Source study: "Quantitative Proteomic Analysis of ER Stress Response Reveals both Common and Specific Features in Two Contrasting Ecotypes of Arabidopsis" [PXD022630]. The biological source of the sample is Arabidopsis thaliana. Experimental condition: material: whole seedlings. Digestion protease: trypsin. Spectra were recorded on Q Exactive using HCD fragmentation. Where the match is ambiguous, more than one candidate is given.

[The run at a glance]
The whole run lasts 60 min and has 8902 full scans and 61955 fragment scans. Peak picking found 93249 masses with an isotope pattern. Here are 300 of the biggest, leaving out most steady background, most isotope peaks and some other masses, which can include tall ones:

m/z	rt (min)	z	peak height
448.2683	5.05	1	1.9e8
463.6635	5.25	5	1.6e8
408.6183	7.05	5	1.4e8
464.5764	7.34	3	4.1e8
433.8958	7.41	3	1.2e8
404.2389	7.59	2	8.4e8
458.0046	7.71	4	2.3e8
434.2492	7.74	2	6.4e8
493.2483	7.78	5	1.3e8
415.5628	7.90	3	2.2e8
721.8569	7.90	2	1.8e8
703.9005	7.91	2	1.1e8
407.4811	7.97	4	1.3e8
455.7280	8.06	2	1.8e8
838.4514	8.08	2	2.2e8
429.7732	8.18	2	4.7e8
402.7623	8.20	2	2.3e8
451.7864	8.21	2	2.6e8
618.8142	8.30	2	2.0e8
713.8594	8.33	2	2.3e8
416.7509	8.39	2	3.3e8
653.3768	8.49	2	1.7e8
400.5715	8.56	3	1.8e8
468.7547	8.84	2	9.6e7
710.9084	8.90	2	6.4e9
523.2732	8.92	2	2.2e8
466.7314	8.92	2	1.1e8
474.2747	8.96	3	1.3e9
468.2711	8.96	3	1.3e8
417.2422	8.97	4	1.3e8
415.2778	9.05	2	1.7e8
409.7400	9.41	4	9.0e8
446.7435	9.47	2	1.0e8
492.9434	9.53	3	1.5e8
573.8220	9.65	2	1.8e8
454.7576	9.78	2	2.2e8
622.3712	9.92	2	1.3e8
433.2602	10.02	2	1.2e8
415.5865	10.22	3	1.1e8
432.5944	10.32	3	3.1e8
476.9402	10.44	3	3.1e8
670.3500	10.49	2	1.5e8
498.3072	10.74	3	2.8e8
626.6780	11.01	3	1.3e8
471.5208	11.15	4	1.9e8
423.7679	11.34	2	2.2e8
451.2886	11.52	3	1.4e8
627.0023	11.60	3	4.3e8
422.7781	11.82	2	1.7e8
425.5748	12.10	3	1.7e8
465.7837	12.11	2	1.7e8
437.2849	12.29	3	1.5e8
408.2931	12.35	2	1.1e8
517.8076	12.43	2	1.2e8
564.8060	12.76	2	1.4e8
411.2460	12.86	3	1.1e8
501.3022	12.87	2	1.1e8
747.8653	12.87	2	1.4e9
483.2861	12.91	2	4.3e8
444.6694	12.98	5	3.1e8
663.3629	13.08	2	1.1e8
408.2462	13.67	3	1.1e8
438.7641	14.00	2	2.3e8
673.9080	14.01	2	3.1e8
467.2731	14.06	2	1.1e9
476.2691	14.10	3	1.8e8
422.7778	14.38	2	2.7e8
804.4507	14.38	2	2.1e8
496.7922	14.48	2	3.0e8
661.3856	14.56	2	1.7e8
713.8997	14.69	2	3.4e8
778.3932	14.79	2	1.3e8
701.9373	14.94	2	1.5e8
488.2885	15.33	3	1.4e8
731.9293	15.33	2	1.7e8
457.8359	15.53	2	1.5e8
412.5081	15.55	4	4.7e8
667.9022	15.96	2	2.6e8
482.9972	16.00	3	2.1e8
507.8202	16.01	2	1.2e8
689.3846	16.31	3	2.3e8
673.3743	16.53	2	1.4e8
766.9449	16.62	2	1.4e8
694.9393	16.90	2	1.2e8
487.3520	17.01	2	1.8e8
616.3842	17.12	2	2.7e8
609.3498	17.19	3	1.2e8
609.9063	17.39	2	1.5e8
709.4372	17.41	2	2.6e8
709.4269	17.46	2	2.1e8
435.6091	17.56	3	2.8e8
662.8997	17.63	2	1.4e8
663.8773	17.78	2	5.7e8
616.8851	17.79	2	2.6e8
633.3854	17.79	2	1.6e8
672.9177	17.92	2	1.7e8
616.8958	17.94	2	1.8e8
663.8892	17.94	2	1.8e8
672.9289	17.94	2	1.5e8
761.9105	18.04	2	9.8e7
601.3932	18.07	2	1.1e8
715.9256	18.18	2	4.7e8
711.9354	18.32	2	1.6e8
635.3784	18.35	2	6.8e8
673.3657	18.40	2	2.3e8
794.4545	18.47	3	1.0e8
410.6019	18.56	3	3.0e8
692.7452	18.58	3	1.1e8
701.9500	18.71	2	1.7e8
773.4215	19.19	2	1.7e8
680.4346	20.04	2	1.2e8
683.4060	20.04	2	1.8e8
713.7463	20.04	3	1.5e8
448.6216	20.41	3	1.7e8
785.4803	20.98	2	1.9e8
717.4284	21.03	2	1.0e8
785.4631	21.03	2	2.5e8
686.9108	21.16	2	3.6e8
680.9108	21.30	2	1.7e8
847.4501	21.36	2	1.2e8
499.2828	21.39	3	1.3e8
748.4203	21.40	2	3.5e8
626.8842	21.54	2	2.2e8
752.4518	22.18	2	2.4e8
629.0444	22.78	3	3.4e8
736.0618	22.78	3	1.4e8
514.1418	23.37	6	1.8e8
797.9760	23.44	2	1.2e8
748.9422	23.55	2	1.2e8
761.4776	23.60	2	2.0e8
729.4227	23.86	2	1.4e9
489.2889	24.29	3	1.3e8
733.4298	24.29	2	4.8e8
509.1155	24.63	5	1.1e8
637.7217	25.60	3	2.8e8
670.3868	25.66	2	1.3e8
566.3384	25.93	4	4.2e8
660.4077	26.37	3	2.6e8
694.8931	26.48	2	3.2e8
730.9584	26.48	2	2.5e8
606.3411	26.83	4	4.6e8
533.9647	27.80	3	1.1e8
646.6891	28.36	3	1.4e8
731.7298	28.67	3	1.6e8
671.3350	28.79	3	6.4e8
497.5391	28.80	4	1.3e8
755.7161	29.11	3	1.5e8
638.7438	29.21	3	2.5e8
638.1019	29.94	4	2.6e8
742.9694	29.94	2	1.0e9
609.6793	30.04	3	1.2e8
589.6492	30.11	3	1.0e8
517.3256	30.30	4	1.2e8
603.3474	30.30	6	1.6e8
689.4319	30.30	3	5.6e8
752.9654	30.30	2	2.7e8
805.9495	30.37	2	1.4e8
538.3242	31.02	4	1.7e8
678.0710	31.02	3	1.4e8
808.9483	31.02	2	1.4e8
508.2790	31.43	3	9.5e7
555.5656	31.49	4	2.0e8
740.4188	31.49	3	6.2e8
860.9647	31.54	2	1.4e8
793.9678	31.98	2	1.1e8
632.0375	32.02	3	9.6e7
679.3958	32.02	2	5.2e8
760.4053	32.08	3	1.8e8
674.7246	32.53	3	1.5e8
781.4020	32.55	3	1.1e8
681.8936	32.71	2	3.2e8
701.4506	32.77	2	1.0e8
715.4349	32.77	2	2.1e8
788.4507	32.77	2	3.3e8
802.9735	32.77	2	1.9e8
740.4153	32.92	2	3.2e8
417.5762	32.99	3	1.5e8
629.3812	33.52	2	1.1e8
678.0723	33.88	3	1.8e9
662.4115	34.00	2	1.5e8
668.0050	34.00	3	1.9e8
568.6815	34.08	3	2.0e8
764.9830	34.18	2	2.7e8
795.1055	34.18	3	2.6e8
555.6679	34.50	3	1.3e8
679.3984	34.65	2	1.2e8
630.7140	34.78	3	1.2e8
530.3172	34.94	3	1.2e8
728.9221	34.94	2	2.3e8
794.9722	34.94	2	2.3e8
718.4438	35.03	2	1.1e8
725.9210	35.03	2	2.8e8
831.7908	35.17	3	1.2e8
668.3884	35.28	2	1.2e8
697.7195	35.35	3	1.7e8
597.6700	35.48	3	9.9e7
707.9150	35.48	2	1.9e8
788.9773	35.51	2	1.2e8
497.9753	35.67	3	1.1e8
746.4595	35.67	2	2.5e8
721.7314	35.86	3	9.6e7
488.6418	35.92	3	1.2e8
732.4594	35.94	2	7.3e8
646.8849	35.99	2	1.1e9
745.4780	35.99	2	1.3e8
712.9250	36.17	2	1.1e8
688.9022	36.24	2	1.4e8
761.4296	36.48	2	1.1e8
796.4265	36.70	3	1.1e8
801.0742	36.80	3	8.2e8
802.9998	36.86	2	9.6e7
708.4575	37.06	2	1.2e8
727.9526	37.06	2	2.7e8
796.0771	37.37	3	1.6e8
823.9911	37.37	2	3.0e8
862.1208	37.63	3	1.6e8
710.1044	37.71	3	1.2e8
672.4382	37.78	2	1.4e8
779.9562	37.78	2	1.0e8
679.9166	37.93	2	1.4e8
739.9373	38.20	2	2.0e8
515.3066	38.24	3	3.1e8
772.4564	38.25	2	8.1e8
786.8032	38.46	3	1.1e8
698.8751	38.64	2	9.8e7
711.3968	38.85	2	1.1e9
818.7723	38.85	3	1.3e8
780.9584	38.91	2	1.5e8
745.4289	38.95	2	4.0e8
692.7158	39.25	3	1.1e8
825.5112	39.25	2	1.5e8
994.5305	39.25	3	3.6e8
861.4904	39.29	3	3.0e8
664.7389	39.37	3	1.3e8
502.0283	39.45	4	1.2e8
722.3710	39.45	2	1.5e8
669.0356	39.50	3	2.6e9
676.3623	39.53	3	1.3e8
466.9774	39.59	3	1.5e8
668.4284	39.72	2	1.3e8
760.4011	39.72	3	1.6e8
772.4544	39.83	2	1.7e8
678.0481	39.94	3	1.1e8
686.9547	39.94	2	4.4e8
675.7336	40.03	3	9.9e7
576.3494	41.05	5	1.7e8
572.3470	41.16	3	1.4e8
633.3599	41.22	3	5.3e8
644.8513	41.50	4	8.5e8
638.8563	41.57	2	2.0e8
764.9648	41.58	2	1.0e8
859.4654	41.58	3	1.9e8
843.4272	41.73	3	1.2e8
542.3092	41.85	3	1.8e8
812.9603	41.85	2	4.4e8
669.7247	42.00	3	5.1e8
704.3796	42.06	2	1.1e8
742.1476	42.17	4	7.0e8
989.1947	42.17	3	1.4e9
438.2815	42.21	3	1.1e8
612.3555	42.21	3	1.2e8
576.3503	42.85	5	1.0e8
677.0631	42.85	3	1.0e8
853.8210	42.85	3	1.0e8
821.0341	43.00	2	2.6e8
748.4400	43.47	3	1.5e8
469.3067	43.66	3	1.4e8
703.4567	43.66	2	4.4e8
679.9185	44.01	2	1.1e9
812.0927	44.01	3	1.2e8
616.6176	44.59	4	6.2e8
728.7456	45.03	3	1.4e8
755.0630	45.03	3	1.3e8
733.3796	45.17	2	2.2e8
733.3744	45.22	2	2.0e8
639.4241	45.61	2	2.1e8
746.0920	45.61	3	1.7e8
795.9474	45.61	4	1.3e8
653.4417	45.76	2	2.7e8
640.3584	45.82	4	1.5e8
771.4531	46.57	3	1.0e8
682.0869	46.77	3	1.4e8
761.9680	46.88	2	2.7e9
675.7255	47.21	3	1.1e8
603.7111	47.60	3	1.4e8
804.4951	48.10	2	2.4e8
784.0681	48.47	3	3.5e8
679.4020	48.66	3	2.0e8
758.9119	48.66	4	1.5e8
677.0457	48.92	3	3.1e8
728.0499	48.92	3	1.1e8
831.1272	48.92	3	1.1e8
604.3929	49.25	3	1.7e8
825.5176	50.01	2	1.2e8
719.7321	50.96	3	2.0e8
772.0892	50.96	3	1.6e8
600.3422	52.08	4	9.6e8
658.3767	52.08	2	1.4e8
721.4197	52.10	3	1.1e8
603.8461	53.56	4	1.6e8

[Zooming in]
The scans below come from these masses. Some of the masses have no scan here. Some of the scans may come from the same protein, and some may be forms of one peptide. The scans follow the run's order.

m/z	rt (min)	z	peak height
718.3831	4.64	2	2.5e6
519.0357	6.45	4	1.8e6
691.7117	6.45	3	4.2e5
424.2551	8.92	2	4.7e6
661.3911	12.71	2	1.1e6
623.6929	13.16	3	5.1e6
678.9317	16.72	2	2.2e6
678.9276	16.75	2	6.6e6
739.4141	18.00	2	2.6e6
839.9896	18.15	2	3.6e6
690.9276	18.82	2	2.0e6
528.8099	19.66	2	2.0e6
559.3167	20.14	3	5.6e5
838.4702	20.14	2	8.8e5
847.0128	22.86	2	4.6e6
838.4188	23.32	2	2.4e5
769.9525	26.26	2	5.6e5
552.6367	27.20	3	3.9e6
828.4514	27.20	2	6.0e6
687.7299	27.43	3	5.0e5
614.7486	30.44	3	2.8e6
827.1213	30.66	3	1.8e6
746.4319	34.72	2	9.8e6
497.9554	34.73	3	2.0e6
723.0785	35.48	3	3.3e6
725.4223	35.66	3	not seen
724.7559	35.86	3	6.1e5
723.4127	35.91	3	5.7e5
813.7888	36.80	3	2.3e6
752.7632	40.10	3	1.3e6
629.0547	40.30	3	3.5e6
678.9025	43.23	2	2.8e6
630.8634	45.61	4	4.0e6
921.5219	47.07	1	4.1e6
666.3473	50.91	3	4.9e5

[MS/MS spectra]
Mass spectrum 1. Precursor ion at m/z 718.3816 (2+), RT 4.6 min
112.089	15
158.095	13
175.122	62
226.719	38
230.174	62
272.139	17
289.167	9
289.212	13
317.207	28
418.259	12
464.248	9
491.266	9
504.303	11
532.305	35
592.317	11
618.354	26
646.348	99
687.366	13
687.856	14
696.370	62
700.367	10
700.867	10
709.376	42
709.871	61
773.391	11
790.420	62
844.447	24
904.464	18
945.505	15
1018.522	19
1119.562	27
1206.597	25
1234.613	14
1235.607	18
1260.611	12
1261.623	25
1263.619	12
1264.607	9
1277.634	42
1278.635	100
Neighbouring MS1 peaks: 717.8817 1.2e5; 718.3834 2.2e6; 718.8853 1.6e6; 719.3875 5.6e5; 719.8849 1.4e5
Candidate: [TMT6plex]-STNNPTTTTNR
Conf.: confident, 99%
Also possible: nothing close
Matched peaks: 112.089: imm R-NH3 | 158.095: y1-NH3 | 175.122: y1 | 230.174: intact tag | 272.139: y2-NH3 | 289.167: y2 | 289.212: a1 | 317.207: b1 | 418.259: b2 | 491.266: y4 | 504.303: a3 | 532.305: b3 | 592.317: y5 | 618.354: a4 | 646.348: b4 | 709.376: prec-H2O 2+ | 709.871: prec-NH3 2+ | 773.391: y7-NH3 | 790.420: y7 | 844.447: b6 | 904.464: y8 | 945.505: b7 | 1018.522: y9 | 1119.562: y10

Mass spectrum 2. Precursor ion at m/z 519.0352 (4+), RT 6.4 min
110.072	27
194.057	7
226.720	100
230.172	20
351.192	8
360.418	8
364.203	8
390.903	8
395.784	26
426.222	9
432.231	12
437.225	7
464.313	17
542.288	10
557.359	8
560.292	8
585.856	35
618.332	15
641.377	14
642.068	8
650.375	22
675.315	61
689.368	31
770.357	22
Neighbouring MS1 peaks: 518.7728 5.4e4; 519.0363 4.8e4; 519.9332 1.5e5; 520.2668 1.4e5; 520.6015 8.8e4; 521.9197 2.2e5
Candidate: [TMT6plex]-DSQDVEGGEHGK[TMT6plex]K[TMT6plex]
Conf.: probable, 90%
Also possible: nothing close
Matched peaks: 110.072: imm H | 230.172: intact tag | 390.903: y7 3+ | 395.784: y3 2+ | 432.231: b2 | 464.313: y4 2+ | 542.288: b3-H2O | 560.292: b3 | 585.856: y7 2+ | 641.377: y8-H2O 2+ | 650.375: y8 2+ | 675.315: b4

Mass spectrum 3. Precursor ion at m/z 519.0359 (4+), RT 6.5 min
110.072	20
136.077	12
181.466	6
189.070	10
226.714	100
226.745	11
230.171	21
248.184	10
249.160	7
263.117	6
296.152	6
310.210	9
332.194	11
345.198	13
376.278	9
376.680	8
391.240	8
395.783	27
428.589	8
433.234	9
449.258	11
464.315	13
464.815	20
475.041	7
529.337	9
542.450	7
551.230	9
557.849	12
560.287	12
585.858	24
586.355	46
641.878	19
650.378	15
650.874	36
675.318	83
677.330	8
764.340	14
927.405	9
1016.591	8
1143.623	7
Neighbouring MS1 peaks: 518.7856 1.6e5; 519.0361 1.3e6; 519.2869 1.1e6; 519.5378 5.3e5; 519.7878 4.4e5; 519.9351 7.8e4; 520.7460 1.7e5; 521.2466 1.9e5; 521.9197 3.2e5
The same precursor as scan 2 and at about the same time. Shared peaks include that scan's b3, b4, y3 2+, y4 2+, y7 2+ and y8 2+.
Candidate: [TMT6plex]-DSQDVEGGEHGK[TMT6plex]K[TMT6plex]
Conf.: probable, 90%
Also possible: nothing close
Matched peaks: 110.072: imm H | 230.171: intact tag | 345.198: b1 | 376.278: y1 | 395.783: y3 2+ | 464.315: y4 2+ | 560.287: b3 | 585.858: y7 2+ | 650.378: y8 2+ | 675.318: b4

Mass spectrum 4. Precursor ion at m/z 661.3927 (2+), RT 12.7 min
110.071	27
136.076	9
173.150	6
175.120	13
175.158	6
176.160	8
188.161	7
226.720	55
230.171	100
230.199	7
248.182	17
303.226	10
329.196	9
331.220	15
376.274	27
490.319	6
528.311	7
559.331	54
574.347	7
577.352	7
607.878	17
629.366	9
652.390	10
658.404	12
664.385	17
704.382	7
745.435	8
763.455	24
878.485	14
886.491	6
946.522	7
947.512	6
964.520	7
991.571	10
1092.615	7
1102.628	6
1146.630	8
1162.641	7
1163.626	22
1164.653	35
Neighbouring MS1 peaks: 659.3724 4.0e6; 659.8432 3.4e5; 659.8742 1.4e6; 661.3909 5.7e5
Candidate: [TMT6plex]-TLDVSSNK[TMT6plex]
Conf.: probable, 90%
Also possible: nothing close
Matched peaks: 230.171: intact tag | 303.226: a1 | 331.220: b1 | 376.274: y1 | 490.319: y2 | 559.331: b3 | 577.352: y3 | 652.390: prec-H2O 2+ | 658.404: b4 | 664.385: y4 | 745.435: b5 | 763.455: y5 | 878.485: y6 | 946.522: b7 | 947.512: b7 isotope | 991.571: y7

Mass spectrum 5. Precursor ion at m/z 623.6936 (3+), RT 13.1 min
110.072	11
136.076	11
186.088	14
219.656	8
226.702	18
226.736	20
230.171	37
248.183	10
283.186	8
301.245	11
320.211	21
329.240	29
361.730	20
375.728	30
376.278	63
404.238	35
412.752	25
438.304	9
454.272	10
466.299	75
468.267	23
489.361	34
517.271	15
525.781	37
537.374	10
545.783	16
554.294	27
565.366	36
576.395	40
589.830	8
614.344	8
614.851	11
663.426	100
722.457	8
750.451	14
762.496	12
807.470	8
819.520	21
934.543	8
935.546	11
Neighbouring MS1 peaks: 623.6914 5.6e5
Candidate: [TMT6plex]-VHVGQGQDGVSSIK[TMT6plex]
Conf.: probable, 90%
Also possible: nothing close
Matched peaks: 110.072: imm H | 186.088: int GQ | 230.171: intact tag | 283.186: b3 2+ | 301.245: a1 | 329.240: b1 | 375.728: b5 2+ | 376.278: y1 | 404.238: b6 2+ | 438.304: a2 | 466.299: b2 | 468.267: b7 2+ | 489.361: y2 | 517.271: b8-NH3 2+ | 525.781: b8 2+ | 537.374: a3 | 545.783: b9-NH3 2+ | 554.294: b9 2+ | 565.366: b3 | 576.395: y3 | 663.426: y4 | 722.457: a5 | 750.451: b5 | 762.496: y5 | 807.470: b6 | 819.520: y6 | 934.543: y7

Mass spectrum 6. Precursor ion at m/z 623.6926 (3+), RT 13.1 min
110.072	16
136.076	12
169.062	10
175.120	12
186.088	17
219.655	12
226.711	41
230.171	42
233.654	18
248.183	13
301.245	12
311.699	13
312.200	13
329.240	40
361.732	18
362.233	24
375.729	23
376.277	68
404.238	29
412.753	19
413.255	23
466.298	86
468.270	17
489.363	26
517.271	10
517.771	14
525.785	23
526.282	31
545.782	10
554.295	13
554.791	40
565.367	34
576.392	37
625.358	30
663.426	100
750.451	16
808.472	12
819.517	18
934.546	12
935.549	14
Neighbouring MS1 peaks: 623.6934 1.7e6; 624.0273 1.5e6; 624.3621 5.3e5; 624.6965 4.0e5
The same precursor as scan 5 and at about the same time. Shared peaks include scan 5's b8 2+, b9 2+, y1, y2, y3, y4, y6 and y7.
Candidate: [TMT6plex]-VHVGQGQDGVSSIK[TMT6plex]
Conf.: probable, 90%
Also possible: nothing close
Matched peaks: 110.072: imm H | 186.088: int GQ | 230.171: intact tag | 233.654: b2 2+ | 301.245: a1 | 311.699: b4 2+ | 329.240: b1 | 375.729: b5 2+ | 376.277: y1 | 404.238: b6 2+ | 466.298: b2 | 468.270: b7 2+ | 489.363: y2 | 517.271: b8-NH3 2+ | 525.785: b8 2+ | 545.782: b9-NH3 2+ | 554.295: b9 2+ | 565.367: b3 | 576.392: y3 | 663.426: y4 | 750.451: b5 | 819.517: y6 | 934.546: y7 | 935.549: y7 isotope

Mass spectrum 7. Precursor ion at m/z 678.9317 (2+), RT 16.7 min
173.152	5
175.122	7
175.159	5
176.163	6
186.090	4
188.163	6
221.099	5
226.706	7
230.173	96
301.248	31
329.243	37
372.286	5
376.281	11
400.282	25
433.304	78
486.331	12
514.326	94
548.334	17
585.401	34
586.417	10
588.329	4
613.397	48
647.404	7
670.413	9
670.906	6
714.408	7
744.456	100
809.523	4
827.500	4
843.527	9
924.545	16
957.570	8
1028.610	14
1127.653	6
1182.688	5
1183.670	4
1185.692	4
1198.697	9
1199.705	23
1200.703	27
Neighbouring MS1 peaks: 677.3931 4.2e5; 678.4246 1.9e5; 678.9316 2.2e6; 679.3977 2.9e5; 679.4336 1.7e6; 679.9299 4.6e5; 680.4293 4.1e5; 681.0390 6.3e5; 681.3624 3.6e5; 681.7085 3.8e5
Candidate: [TMT6plex]-VANVPVDGK[TMT6plex]
Conf.: confident, 99%
Also possible: nothing close
Matched peaks: 186.090: int AN | 230.173: intact tag | 301.248: a1 | 329.243: b1 | 372.286: a2 | 376.281: y1 | 400.282: b2 | 433.304: y2 | 486.331: a3 | 514.326: b3 | 548.334: y3 | 585.401: a4 | 613.397: b4 | 647.404: y4 | 670.413: prec-NH3 2+ | 670.906: prec-NH3 2+ isotope | 744.456: y5 | 809.523: b6 | 843.527: y6 | 924.545: b7 | 957.570: y7 | 1028.610: y8

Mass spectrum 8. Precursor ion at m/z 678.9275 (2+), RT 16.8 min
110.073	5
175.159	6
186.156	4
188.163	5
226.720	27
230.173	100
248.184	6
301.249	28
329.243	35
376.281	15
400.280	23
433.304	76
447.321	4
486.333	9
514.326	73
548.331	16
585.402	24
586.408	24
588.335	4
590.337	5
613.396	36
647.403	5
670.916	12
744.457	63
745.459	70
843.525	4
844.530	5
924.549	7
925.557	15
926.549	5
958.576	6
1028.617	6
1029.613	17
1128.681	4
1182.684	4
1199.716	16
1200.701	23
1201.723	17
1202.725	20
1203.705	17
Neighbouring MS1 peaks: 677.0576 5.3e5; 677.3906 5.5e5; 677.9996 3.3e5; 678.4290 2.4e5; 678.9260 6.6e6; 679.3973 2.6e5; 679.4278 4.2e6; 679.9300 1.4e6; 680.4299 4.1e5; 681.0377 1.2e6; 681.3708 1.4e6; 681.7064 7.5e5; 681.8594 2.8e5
The same precursor as scan 7 and at about the same time. Shared peaks include that scan's b7, y1, y2, y3, y4, y5, y6 and y8.
Candidate: [TMT6plex]-VANVPVDGK[TMT6plex]
Conf.: confident, 99%
Also possible: nothing close
Matched peaks: 230.173: intact tag | 301.249: a1 | 329.243: b1 | 376.281: y1 | 400.280: b2 | 433.304: y2 | 486.333: a3 | 514.326: b3 | 548.331: y3 | 585.402: a4 | 613.396: b4 | 647.403: y4 | 744.457: y5 | 843.525: y6 | 924.549: b7 | 1028.617: y8

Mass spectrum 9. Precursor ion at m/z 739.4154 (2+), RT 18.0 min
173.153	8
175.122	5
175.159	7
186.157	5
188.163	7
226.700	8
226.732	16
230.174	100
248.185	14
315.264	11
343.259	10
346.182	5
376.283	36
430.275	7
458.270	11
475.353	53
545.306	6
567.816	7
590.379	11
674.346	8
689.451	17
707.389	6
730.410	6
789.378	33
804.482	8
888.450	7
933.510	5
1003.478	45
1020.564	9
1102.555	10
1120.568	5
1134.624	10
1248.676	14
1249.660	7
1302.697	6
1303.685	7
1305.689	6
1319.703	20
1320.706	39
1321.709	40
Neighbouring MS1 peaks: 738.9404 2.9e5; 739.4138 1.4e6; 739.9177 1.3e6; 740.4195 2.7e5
Candidate: [TMT6plex]-PMSEDVDVK[TMT6plex]
Conf.: confident, 99%
Also possible: nothing close
Matched peaks: 230.174: intact tag | 376.283: y1 | 430.275: a2 | 458.270: b2 | 475.353: y2 | 545.306: b3 | 590.379: y3 | 674.346: b4 | 689.451: y4 | 730.410: prec-H2O 2+ | 789.378: b5 | 804.482: y5 | 888.450: b6 | 1003.478: b7 | 1020.564: y7 | 1102.555: b8

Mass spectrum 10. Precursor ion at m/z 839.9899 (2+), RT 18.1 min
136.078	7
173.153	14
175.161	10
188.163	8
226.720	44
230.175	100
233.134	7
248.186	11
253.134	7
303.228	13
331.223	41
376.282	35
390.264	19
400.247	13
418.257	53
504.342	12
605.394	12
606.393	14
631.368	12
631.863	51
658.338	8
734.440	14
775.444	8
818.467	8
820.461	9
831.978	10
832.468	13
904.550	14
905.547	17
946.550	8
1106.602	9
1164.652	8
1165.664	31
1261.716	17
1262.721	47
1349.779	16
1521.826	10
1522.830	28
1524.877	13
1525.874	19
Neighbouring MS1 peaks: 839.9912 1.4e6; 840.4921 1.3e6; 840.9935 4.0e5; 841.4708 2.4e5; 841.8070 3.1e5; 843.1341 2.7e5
Candidate: [TMT6plex]-TSPPYGLETQK[TMT6plex]
Conf.: confident, 99%
Also possible: nothing close
Matched peaks: 136.078: imm Y | 230.175: intact tag | 303.228: a1 | 331.223: b1 | 376.282: y1 | 390.264: a2 | 400.247: b2-H2O | 418.257: b2 | 504.342: y2 | 605.394: y3 | 631.368: y9 2+ | 734.440: y4 | 775.444: b5 | 832.468: b6 | 904.550: y6 | 1164.652: y8 | 1261.716: y9

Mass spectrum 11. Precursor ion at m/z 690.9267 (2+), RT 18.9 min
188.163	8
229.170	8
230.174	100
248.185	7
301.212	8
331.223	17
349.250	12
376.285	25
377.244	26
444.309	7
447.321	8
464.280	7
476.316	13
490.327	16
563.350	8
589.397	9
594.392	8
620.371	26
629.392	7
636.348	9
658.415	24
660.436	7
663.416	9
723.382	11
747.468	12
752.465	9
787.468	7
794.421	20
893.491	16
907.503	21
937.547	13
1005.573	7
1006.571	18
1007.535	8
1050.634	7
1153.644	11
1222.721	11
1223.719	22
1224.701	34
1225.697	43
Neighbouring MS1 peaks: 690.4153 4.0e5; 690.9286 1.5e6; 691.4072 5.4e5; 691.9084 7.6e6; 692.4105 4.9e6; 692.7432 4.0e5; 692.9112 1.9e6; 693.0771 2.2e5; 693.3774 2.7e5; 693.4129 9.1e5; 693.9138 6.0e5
Candidate: [TMT6plex]-TLGQGTFAK[TMT6plex]
Conf.: confident, 99%
Also possible: nothing close
Matched peaks: 230.174: intact tag | 331.223: b1 | 376.285: y1 | 444.309: b2 | 447.321: y2 | 594.392: y3 | 629.392: b4 | 752.465: y5 | 787.468: b6 | 937.547: y7 | 1005.573: b8 | 1050.634: y8
Probable second peptide in the scan: [TMT6plex]-FVC[Carbamidomethyl]SAVNK[TMT6plex], 2+, precursor 691.91. Ions: 476.316: b2 | 490.327: y2 | 589.397: y3 | 636.348: b3 | 660.436: y4 | 723.382: b4 | 747.468: y5 | 794.421: b5 | 893.491: b6 | 907.503: y6 | 1006.571: y7 | 1007.535: b7

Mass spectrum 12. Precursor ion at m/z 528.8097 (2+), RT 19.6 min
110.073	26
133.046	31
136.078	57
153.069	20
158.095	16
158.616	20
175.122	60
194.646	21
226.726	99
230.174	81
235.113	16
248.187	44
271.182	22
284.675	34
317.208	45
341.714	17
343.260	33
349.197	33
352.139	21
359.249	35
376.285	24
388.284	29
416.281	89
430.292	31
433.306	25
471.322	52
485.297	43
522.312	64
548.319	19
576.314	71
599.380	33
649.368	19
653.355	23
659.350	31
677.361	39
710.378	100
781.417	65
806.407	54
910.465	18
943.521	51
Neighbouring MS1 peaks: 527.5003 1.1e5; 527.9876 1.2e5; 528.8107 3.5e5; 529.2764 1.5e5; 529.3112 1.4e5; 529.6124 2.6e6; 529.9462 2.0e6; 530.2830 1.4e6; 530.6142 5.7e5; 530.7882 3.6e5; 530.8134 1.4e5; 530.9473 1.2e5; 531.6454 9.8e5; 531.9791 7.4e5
Candidate: no confident match

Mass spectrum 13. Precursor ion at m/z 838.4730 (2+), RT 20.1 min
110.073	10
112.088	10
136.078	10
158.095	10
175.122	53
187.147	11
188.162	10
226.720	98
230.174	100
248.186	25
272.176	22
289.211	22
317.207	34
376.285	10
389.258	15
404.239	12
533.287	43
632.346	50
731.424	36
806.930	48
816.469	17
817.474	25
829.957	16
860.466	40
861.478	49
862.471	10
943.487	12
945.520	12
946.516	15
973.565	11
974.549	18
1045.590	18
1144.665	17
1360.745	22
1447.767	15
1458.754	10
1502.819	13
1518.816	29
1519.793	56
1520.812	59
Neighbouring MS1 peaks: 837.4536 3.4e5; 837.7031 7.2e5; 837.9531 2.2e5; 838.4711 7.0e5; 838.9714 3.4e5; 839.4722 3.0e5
Candidate: [TMT6plex]-SSEVVEIQGETLR
Conf.: confident, 99%
Also possible: nothing close
Matched peaks: 112.088: imm R-NH3 | 158.095: y1-NH3 | 175.122: y1 | 230.174: intact tag | 289.211: a1 | 317.207: b1 | 389.258: y3 | 404.239: b2 | 533.287: b3 | 632.346: b4 | 731.424: b5 | 816.469: y7 | 829.957: prec-NH3 2+ | 860.466: b6 | 945.520: y8 | 973.565: b7

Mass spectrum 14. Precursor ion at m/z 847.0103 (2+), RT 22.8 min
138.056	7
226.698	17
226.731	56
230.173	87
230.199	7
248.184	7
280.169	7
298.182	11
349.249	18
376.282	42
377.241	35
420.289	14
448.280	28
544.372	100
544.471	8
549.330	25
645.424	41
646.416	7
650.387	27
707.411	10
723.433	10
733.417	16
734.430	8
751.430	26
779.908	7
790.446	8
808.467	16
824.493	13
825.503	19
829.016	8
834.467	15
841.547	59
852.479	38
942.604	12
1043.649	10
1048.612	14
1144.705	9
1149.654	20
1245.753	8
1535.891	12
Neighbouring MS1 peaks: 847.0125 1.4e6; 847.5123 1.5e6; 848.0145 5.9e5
Candidate: [TMT6plex]-FATTTTPVTPAK[TMT6plex]
Conf.: confident, 99%
Also possible: nothing close
Matched peaks: 230.173: intact tag | 280.169: int TPV-H2O | 298.182: int TPV | 349.249: a1 | 376.282: y1 | 377.241: b1 | 420.289: a2 | 448.280: b2 | 544.372: y3 | 549.330: b3 | 645.424: y4 | 650.387: b4 | 723.433: a5 | 733.417: b5-H2O | 734.430: b5-H2O isotope | 751.430: b5 | 824.493: a6 | 834.467: b6-H2O | 841.547: y6 | 852.479: b6 | 942.604: y7 | 1043.649: y8 | 1048.612: b8 | 1144.705: y9 | 1149.654: b9 | 1245.753: y10

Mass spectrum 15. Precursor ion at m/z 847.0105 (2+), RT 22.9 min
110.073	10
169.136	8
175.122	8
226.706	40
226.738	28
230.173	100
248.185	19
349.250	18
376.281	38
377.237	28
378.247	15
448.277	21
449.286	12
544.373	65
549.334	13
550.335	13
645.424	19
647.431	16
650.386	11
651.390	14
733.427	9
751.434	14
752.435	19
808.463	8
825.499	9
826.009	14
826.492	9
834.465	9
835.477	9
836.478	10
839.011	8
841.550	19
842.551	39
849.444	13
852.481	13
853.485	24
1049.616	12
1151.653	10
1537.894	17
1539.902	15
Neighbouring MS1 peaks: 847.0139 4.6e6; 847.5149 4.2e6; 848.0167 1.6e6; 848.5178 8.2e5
Same precursor as scan 14 and at about the same time. Shared peaks include that scan's b3, b4, b5, b6, y1, y3, y4 and y6.
Candidate: [TMT6plex]-FATTTTPVTPAK[TMT6plex]
Conf.: confident, 99%
Also possible: nothing close
Matched peaks: 230.173: intact tag | 349.250: a1 | 376.281: y1 | 377.237: b1 | 378.247: b1 isotope | 448.277: b2 | 449.286: b2 isotope | 544.373: y3 | 549.334: b3 | 645.424: y4 | 650.386: b4 | 733.427: b5-H2O | 751.434: b5 | 834.465: b6-H2O | 835.477: b6-H2O isotope | 836.478: b6-H2O 2nd isotope | 841.550: y6 | 852.481: b6

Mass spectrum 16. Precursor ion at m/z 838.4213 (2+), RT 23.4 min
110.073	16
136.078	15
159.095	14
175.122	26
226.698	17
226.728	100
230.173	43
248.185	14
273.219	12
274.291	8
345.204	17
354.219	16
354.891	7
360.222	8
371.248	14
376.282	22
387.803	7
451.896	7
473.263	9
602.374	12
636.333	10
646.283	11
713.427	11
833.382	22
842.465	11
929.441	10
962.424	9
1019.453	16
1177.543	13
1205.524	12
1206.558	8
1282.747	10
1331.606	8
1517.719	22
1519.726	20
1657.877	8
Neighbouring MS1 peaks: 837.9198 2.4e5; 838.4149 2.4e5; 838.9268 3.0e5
Candidate: [TMT6plex]-DQMNDEGWVPVR via the M+1 peak
Conf.: confident, 99%
Also possible: nothing close
Matched peaks: 159.095: imm W | 175.122: y1 | 230.173: intact tag | 345.204: b1 | 354.219: y3-NH3 | 371.248: y3 | 473.263: b2 | 713.427: y6 | 833.382: b5 | 842.465: y7 | 962.424: b6 | 1019.453: b7 | 1177.543: a8 | 1205.524: b8

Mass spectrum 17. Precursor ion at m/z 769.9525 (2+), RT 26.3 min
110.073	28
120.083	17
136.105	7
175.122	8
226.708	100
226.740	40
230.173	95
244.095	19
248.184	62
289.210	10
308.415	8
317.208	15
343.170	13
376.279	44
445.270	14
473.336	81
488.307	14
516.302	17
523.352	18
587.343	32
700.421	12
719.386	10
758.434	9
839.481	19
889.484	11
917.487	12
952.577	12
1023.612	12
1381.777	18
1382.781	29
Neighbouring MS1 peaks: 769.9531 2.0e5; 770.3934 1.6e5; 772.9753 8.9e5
Candidate: [TMT6plex]-SQAALGC[Carbamidomethyl]VFK[TMT6plex]
Conf.: confident, 99%
Also possible: nothing close
Matched peaks: 120.083: imm F | 230.173: intact tag | 289.210: a1 | 317.208: b1 | 376.279: y1 | 445.270: b2 | 488.307: a3 | 516.302: b3 | 523.352: y2 | 587.343: b4 | 700.421: b5 | 839.481: y5 | 889.484: a7 | 917.487: b7 | 952.577: y6 | 1023.612: y7

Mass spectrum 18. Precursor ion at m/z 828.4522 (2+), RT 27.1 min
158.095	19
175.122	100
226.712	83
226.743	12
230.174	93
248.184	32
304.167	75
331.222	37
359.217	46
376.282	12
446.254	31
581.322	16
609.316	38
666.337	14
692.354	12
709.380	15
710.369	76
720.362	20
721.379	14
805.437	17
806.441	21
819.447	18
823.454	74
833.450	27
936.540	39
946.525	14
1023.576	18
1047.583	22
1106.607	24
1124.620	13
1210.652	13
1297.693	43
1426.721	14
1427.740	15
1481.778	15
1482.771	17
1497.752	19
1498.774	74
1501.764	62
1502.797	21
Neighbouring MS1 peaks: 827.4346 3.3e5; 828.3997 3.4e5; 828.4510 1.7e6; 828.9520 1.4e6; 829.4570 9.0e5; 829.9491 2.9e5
Candidate: [TMT6plex]-ESYTILSTVEER
Conf.: confident, 99%
Also possible: nothing close
Matched peaks: 158.095: y1-NH3 | 175.122: y1 | 230.174: intact tag | 304.167: y2 | 331.222: a1 | 359.217: b1 | 446.254: b2 | 581.322: a3 | 609.316: b3 | 692.354: b4-H2O | 710.369: b4 | 720.362: y6 | 805.437: b5-H2O | 819.447: prec-H2O 2+ | 823.454: b5 | 833.450: y7 | 936.540: b6 | 946.525: y8 | 1023.576: b7 | 1047.583: y9 | 1106.607: b8-H2O | 1124.620: b8 | 1210.652: y10 | 1297.693: y11 | 1481.778: b11 | 1482.771: b11 isotope

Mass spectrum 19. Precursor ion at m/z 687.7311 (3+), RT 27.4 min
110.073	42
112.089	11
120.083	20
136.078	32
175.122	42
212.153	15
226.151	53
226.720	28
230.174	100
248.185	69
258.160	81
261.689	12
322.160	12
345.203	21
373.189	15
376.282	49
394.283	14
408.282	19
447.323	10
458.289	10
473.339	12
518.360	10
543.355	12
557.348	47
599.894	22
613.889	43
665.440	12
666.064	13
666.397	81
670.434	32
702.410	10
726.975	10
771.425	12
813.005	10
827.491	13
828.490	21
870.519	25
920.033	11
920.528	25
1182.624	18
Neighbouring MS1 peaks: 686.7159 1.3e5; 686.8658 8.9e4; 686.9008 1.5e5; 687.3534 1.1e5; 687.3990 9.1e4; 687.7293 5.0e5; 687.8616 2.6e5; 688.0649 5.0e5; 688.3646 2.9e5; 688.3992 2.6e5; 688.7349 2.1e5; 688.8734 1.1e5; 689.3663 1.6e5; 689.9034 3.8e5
Candidate: [TMT6plex]-DLK[TMT6plex]PSNILLGDDM[Oxidation]R
Conf.: confident, 99%
Also possible: nothing close
Matched peaks: 112.089: imm R-NH3 | 175.122: y1 | 230.174: intact tag | 258.160: y2-CH4SO | 322.160: y2 | 345.203: b1 | 373.189: y3-CH4SO | 408.282: b3 2+ | 458.289: b2 | 557.348: b6 2+ | 613.889: b7 2+ | 666.397: prec-CH4SO 3+ | 670.434: b8 2+ | 726.975: b9 2+ | 771.425: y7-CH4SO | 813.005: b11 2+ | 870.519: b12 2+ | 1182.624: y11-CH4SO

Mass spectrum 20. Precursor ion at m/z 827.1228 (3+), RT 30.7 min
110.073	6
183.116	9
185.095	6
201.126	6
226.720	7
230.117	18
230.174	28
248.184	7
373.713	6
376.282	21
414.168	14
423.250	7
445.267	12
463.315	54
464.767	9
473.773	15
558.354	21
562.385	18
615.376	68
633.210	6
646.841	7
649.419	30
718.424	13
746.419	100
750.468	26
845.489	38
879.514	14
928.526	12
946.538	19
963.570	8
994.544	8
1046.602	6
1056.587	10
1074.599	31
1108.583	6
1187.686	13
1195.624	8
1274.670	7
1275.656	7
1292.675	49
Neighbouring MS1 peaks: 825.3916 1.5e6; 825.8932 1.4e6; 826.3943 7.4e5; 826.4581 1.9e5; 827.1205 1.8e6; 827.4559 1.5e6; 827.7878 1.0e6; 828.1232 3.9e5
Candidate: [TMT6plex]-GSALGMVTQLPSNDETSVSK[TMT6plex]
Conf.: confident, 99%
Also possible: nothing close
Matched peaks: 183.116: int VT-H2O | 185.095: int PS | 201.126: int VT | 230.117: int TQ | 230.174: intact tag | 376.282: y1 | 414.168: int PSND | 445.267: b3 | 463.315: y2 | 558.354: b4 | 562.385: y3 | 615.376: b5 | 646.841: y10 2+ | 649.419: y4 | 718.424: a6 | 746.419: b6 | 750.468: y5 | 845.489: b7 | 879.514: y6 | 928.526: b8-H2O | 946.538: b8 | 994.544: y7 | 1046.602: a9 | 1056.587: b9-H2O | 1074.599: b9 | 1108.583: y8 | 1187.686: b10 | 1195.624: y9 | 1274.670: y10-H2O | 1275.656: y10-NH3 | 1292.675: y10

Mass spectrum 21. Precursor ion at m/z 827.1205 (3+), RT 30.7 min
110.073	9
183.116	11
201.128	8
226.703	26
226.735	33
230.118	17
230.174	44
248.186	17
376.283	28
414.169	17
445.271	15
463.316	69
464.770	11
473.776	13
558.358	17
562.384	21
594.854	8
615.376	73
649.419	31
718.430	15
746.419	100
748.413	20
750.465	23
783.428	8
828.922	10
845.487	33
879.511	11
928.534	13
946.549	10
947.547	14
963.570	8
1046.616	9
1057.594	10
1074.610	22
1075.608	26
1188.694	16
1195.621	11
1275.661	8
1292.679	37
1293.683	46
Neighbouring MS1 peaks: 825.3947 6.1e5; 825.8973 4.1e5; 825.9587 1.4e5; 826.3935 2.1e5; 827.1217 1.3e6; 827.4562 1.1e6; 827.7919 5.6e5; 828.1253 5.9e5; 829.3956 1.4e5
The same precursor as scan 20 and at about the same time. Shared peaks include scan 20's y1, y2, y3, y4, y5, y6, y9 and y10.
Candidate: [TMT6plex]-GSALGMVTQLPSNDETSVSK[TMT6plex]
Conf.: confident, 99%
Also possible: nothing close
Matched peaks: 183.116: int VT-H2O | 201.128: int VT | 230.118: int TQ | 230.174: intact tag | 376.283: y1 | 414.169: int PSND | 445.271: b3 | 463.316: y2 | 558.358: b4 | 562.384: y3 | 615.376: b5 | 649.419: y4 | 718.430: a6 | 746.419: b6 | 750.465: y5 | 845.487: b7 | 879.511: y6 | 928.534: b8-H2O | 946.549: b8 | 1046.616: a9 | 1057.594: b9-NH3 | 1074.610: b9 | 1075.608: b9 isotope | 1195.621: y9 | 1275.661: y10-NH3 | 1292.679: y10 | 1293.683: y10 isotope

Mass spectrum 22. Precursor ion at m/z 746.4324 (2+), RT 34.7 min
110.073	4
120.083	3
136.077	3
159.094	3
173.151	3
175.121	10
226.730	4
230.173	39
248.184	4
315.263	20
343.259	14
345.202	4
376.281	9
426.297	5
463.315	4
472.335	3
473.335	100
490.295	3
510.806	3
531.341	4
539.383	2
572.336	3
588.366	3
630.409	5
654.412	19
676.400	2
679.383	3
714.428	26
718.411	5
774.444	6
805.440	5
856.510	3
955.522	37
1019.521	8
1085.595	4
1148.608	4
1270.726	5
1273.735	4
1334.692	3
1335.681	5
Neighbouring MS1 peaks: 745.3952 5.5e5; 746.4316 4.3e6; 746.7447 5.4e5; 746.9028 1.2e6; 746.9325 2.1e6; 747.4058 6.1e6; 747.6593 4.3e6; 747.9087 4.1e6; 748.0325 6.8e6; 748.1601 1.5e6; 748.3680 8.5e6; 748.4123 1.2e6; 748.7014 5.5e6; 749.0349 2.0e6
Candidate: [TMT6plex]-IM[Oxidation]LDWDPK[TMT6plex]
Conf.: confident, 99%
Also possible: nothing close
Matched peaks: 159.094: imm W | 230.173: intact tag | 315.263: a1 | 343.259: b1 | 376.281: y1 | 426.297: b2-CH4SO | 473.335: y2 | 490.295: b2 | 539.383: b3-CH4SO | 588.366: y3 | 654.412: b4-CH4SO | 714.428: prec-CH4SO 2+ | 718.411: b4 | 774.444: y4 | 955.522: b6-CH4SO | 1019.521: b6 | 1085.595: y7-CH4SO

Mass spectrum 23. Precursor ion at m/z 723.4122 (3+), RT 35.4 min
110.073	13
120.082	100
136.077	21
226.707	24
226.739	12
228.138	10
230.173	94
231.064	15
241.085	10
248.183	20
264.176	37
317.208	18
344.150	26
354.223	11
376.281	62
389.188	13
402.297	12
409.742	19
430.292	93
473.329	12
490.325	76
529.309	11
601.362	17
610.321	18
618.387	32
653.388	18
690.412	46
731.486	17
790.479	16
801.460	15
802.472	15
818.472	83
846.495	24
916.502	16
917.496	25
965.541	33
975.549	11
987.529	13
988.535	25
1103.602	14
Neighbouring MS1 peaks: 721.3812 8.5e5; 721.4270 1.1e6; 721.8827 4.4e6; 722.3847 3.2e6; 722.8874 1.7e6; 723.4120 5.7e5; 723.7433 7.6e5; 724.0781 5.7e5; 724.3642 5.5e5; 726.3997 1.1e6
Candidate: [TMT6plex]-SIPYQFVQEDLQNK[TMT6plex] via the M+1 peak
Conf.: confident, 99%
Also possible: nothing close
Matched peaks: 120.082: imm F | 136.077: imm Y | 228.138: int VQ | 230.173: intact tag | 317.208: b1 | 376.281: y1 | 389.188: int PYQ | 402.297: a2 | 430.292: b2 | 490.325: y2 | 601.362: y3-NH3 | 618.387: y3 | 690.412: b4 | 790.479: a5 | 818.472: b5 | 846.495: y5 | 917.496: y13-NH3 2+ | 965.541: b6 | 975.549: y6 | 1103.602: y7

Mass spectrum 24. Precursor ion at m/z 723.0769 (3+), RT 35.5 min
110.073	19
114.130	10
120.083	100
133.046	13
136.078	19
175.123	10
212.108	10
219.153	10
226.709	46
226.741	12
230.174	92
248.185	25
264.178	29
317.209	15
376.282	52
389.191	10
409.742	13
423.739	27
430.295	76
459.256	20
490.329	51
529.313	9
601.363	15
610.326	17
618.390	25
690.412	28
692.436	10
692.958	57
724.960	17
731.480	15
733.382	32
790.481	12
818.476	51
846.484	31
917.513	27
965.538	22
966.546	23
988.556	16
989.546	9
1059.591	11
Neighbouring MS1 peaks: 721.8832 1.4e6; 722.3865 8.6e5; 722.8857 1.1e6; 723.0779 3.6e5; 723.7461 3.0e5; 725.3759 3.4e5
Candidate: [TMT6plex]-SIPYQFVQEDLQNK[TMT6plex]
Conf.: confident, 99%
Also possible: nothing close
Matched peaks: 120.083: imm F | 136.078: imm Y | 230.174: intact tag | 317.209: b1 | 376.282: y1 | 389.191: int PYQ | 430.295: b2 | 490.329: y2 | 601.363: y3-NH3 | 618.390: y3 | 690.412: b4 | 731.480: y4 | 790.481: a5 | 818.476: b5 | 846.484: y5 | 917.513: y13-NH3 2+ | 965.538: b6 | 966.546: b6 isotope

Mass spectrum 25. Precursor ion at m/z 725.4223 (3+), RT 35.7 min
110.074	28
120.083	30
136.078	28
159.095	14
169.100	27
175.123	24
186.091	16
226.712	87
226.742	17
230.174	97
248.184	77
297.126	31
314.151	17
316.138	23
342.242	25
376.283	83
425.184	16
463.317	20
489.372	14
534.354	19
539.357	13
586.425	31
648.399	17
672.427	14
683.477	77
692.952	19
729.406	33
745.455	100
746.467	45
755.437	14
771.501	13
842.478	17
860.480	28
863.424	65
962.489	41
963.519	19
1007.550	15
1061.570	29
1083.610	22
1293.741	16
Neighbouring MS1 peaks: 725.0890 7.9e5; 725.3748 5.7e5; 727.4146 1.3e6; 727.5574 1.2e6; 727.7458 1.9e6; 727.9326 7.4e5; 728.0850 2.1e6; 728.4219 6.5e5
Candidate: [TMT6plex]-EFQNDVVLPAM[Oxidation]PPLK[TMT6plex] via the M+2 peak
Conf.: confident, 99%
Also possible: nothing close
Matched peaks: 120.083: imm F | 230.174: intact tag | 316.138: int PAM[Oxidation] | 342.242: y4 2+ | 376.283: y1 | 489.372: y2 | 586.425: y3 | 683.477: y4 | 863.424: b5 | 962.489: b6 | 1061.570: b7

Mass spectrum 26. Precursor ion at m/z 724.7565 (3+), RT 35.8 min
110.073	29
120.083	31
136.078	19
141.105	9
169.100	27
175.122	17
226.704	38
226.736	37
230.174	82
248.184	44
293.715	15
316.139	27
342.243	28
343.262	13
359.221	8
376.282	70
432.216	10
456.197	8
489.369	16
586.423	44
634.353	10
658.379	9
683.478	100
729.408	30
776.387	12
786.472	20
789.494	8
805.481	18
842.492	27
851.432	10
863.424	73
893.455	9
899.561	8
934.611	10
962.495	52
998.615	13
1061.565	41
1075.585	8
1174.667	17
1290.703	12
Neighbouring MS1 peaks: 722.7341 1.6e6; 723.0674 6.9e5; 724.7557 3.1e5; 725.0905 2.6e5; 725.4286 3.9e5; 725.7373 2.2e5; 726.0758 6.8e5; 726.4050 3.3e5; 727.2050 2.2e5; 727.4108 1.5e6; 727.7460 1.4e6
Candidate: [TMT6plex]-EFQNDVVLPAM[Oxidation]PPLK[TMT6plex]
Conf.: confident, 99%
Also possible: nothing close
Matched peaks: 120.083: imm F | 141.105: int PA-CO | 169.100: int PA | 230.174: intact tag | 293.715: y3 2+ | 316.139: int PAM[Oxidation] | 342.243: y4 2+ | 359.221: b1 | 376.282: y1 | 489.369: y2 | 586.423: y3 | 634.353: b3 | 683.478: y4 | 863.424: b5 | 934.611: y7-CH4SO | 962.495: b6 | 998.615: y7 | 1061.565: b7

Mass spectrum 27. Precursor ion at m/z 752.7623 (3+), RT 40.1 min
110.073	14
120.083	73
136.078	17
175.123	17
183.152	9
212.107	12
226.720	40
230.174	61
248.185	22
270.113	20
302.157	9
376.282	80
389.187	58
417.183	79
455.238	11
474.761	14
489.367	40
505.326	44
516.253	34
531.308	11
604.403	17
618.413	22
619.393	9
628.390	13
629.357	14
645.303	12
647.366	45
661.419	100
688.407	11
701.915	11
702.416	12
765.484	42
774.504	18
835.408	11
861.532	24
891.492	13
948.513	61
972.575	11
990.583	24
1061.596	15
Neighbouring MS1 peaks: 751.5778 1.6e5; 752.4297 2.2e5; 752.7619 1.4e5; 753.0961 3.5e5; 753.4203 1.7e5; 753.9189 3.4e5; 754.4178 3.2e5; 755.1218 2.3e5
Candidate: [TMT6plex]-QTSTPFGLEAGTAFELK[TMT6plex] via the M+1 peak
Conf.: confident, 99%
Also possible: nothing close
Matched peaks: 120.083: imm F | 230.174: intact tag | 302.157: int PFG | 376.282: y1 | 489.367: y2 | 618.413: y3 | 629.357: b4-H2O | 647.366: b4 | 765.484: y4 | 891.492: b6 | 948.513: b7 | 1061.596: b8

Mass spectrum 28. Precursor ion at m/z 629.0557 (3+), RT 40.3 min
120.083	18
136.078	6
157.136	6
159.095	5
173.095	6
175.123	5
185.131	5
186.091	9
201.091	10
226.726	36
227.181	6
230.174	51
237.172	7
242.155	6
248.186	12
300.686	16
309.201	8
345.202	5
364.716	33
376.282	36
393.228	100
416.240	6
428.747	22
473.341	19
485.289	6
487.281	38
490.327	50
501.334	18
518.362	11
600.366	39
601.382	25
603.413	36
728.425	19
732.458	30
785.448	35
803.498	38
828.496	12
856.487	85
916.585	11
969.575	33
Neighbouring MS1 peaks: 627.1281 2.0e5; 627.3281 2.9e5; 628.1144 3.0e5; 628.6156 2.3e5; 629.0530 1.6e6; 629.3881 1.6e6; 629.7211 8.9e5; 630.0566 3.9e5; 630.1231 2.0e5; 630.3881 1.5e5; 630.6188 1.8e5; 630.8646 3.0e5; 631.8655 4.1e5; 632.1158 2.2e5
Candidate: [TMT6plex]-DAALQGALLAELNK[TMT6plex]
Conf.: confident, 99%
Also possible: nothing close
Matched peaks: 157.136: int AL-CO | 173.095: int AE-CO | 185.131: int AL | 186.091: int QG | 201.091: int AE | 227.181: int LL | 230.174: intact tag | 242.155: int LQ | 345.202: b1 | 376.282: y1 | 416.240: b2 | 487.281: b3 | 490.327: y2 | 600.366: b4 | 603.413: y3 | 728.425: b5 | 732.458: y4 | 785.448: b6 | 803.498: y5 | 828.496: a7 | 856.487: b7 | 916.585: y6 | 969.575: b8

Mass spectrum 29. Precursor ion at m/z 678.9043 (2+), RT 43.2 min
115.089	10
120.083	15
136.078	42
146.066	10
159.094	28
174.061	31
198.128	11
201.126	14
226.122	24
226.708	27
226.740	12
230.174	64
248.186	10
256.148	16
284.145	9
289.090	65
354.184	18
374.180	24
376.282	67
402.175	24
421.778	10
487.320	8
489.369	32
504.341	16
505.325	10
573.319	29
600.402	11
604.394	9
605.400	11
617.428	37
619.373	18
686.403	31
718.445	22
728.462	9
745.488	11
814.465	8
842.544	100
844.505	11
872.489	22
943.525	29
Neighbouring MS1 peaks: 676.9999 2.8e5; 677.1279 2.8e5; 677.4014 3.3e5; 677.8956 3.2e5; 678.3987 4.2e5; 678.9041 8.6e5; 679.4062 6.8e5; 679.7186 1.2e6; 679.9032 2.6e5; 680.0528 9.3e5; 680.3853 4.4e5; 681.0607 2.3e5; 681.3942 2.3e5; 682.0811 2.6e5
Candidate: [Acetyl]-MDLIPQQLK[TMT6plex]
Conf.: confident, 99%
Also possible: nothing close
Matched peaks: 146.066: a1 | 174.061: b1 | 198.128: int PQ-CO | 226.122: int PQ | 230.174: intact tag | 289.090: b2 | 354.184: int PQQ | 374.180: a3 | 376.282: y1 | 402.175: b3 | 421.778: y5 2+ | 489.369: y2 | 600.402: y3-NH3 | 617.428: y3 | 728.462: y4-NH3 | 745.488: y4 | 842.544: y5

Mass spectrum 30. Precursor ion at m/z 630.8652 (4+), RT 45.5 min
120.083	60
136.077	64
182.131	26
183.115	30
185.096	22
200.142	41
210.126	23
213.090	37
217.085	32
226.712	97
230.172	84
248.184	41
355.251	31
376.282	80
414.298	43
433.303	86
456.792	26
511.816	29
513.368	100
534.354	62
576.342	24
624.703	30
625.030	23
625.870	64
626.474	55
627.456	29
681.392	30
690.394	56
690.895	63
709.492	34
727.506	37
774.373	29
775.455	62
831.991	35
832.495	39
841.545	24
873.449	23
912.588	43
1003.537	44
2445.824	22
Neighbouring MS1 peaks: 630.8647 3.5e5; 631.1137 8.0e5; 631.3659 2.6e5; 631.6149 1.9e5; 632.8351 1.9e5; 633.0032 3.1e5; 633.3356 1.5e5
Candidate: [TMT6plex]-ALVITNAISEYLPDEQTGK[TMT6plex]
Conf.: confident, 99%
Also possible: nothing close
Matched peaks: 136.077: imm Y | 230.172: intact tag | 376.282: y1 | 414.298: b2 | 433.303: y2 | 513.368: b3 | 534.354: y3 | 709.492: b5-H2O | 727.506: b5 | 841.545: b6 | 912.588: b7 | 1003.537: y7

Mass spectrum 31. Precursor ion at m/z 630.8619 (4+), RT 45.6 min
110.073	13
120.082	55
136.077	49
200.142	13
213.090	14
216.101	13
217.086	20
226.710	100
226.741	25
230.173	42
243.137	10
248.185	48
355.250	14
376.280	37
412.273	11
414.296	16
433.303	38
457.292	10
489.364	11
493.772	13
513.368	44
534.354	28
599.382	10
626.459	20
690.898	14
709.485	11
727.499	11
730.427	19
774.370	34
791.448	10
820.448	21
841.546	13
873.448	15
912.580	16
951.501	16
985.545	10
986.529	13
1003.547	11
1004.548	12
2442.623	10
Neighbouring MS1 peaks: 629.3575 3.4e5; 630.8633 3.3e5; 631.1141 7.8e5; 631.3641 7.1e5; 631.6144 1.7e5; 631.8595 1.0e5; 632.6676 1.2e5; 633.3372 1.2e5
Same precursor as scan 30 and at about the same time. Shared peaks include scan 30's b3, b5, b6, b7, y1, y2, y3 and y7.
Candidate: [TMT6plex]-ALVITNAISEYLPDEQTGK[TMT6plex]
Conf.: confident, 99%
Also possible: nothing close
Matched peaks: 136.077: imm Y | 230.173: intact tag | 376.280: y1 | 414.296: b2 | 433.303: y2 | 513.368: b3 | 534.354: y3 | 626.459: b4 | 709.485: b5-H2O | 727.499: b5 | 791.448: y5 | 841.546: b6 | 912.580: b7 | 985.545: y7-H2O | 986.529: y7-NH3 | 1003.547: y7 | 1004.548: y16 2+

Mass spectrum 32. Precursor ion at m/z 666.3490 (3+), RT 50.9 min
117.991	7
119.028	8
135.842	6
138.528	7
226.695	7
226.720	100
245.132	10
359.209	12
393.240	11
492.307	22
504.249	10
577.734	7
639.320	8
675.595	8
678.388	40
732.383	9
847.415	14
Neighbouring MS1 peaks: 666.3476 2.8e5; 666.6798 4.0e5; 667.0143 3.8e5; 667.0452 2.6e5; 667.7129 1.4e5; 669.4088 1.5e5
Candidate: [TMT6plex]-YVWPFEVDIMEPSR
Conf.: probable, 90%
Also possible: nothing close
Matched peaks: 245.132: y2-NH3 | 359.209: y3 | 393.240: b1 | 492.307: b2 | 678.388: b3 | 732.383: y6 | 847.415: y7

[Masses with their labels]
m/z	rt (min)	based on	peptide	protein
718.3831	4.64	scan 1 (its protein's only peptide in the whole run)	[TMT6plex]-STNNPTTTTNR	EMB2001 (rests on one peptide)
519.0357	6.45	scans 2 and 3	[TMT6plex]-DSQDVEGGEHGK[TMT6plex]K[TMT6plex]	JAL33
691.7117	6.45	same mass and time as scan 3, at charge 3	[TMT6plex]-DSQDVEGGEHGK[TMT6plex]K[TMT6plex]	JAL33
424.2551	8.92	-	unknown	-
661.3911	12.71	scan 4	[TMT6plex]-TLDVSSNK[TMT6plex]	TMK1
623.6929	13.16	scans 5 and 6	[TMT6plex]-VHVGQGQDGVSSIK[TMT6plex]	a variant or close relative of JAL33
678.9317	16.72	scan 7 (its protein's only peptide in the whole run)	[TMT6plex]-VANVPVDGK[TMT6plex]	CTP synthase (A0A5S9XBQ0) (rests on one peptide)
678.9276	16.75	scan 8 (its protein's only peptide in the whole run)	[TMT6plex]-VANVPVDGK[TMT6plex]	CTP synthase (A0A5S9XBQ0) (rests on one peptide)
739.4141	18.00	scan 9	[TMT6plex]-PMSEDVDVK[TMT6plex]	FTSH11
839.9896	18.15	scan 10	[TMT6plex]-TSPPYGLETQK[TMT6plex]	JAL33
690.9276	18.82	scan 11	[TMT6plex]-TLGQGTFAK[TMT6plex]	non-specific serine/threonine protein kinase (A0A7G2FA97)
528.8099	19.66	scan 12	unknown	-
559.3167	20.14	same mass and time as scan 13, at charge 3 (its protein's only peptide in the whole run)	[TMT6plex]-SSEVVEIQGETLR	LARP1B (rests on one peptide)
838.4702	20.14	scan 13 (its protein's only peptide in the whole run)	[TMT6plex]-SSEVVEIQGETLR	LARP1B (rests on one peptide)
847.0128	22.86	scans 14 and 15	[TMT6plex]-FATTTTPVTPAK[TMT6plex]	JAL33
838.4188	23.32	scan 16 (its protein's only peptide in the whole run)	[TMT6plex]-DQMNDEGWVPVR via the M+1 peak	LARP1B (rests on one peptide)
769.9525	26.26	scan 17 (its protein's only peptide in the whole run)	[TMT6plex]-SQAALGC[Carbamidomethyl]VFK[TMT6plex]	NAPRT2 (rests on one peptide)
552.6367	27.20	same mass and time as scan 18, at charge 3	[TMT6plex]-ESYTILSTVEER	non-specific serine/threonine protein kinase (A0A7G2FA97)
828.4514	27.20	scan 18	[TMT6plex]-ESYTILSTVEER	non-specific serine/threonine protein kinase (A0A7G2FA97)
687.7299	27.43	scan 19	[TMT6plex]-DLK[TMT6plex]PSNILLGDDM[Oxidation]R	TMK1 (or a close relative)
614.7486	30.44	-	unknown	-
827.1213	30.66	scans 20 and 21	[TMT6plex]-GSALGMVTQLPSNDETSVSK[TMT6plex]	FTSH11
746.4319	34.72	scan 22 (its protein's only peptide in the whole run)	[TMT6plex]-IM[Oxidation]LDWDPK[TMT6plex]	RPS3C (rests on one peptide)
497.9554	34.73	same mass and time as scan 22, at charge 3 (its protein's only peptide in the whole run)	[TMT6plex]-IM[Oxidation]LDWDPK[TMT6plex]	RPS3C (rests on one peptide)
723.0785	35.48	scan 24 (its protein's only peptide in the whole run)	[TMT6plex]-SIPYQFVQEDLQNK[TMT6plex]	GSTU9 (rests on one peptide)
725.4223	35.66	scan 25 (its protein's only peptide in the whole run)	[TMT6plex]-EFQNDVVLPAM[Oxidation]PPLK[TMT6plex] via the M+2 peak	UGT74D1 (rests on one peptide)
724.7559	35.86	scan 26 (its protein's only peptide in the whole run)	[TMT6plex]-EFQNDVVLPAM[Oxidation]PPLK[TMT6plex]	UGT74D1 (rests on one peptide)
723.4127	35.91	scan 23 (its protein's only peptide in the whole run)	[TMT6plex]-SIPYQFVQEDLQNK[TMT6plex] via the M+1 peak	GSTU9 (rests on one peptide)
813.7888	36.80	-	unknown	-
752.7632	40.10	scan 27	[TMT6plex]-QTSTPFGLEAGTAFELK[TMT6plex] via the M+1 peak	a variant or close relative of JAL33
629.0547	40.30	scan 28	[TMT6plex]-DAALQGALLAELNK[TMT6plex]	FTSH11
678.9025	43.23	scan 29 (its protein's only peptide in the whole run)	[Acetyl]-MDLIPQQLK[TMT6plex]	LPPG (rests on one peptide)
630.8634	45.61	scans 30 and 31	[TMT6plex]-ALVITNAISEYLPDEQTGK[TMT6plex]	FTSH11
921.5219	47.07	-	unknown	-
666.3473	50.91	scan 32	[TMT6plex]-YVWPFEVDIMEPSR	non-specific serine/threonine protein kinase (A0A7G2FA97)

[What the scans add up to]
- Scans 2, 3, 5, 6, 10, 14, 15 and 27: 5 peptides of Jacalin-related lectin 33 (JAL33, O04311) or of its close relatives.
- Scans 4 and 19: 2 peptides of Receptor protein kinase TMK1 (TMK1, P43298). These scans cover residues 414-421 and 717-730 of its 942 residues. 1 of the peptides could also come from a close relative.
- Scans 9, 20, 21, 28, 30 and 31: 4 peptides of ATP-dependent zinc metalloprotease FTSH 11, chloroplastic/mitochondrial (FTSH11, Q9FGM0). These scans cover residues 189-202, 230-248, 545-553 and 646-665 of its 806 residues.
- Scans 11, 18 and 32: 3 peptides of non-specific serine/threonine protein kinase (AT9943_LOCUS19735, A0A7G2FA97). These scans cover residues 18-26, 577-588 and 604-617 of its 654 residues.
- Scans 13 and 16: 2 peptides of La-related protein 1B (LARP1B, Q8RWR2). These scans cover residues 359-370 and 394-406 of its 452 residues.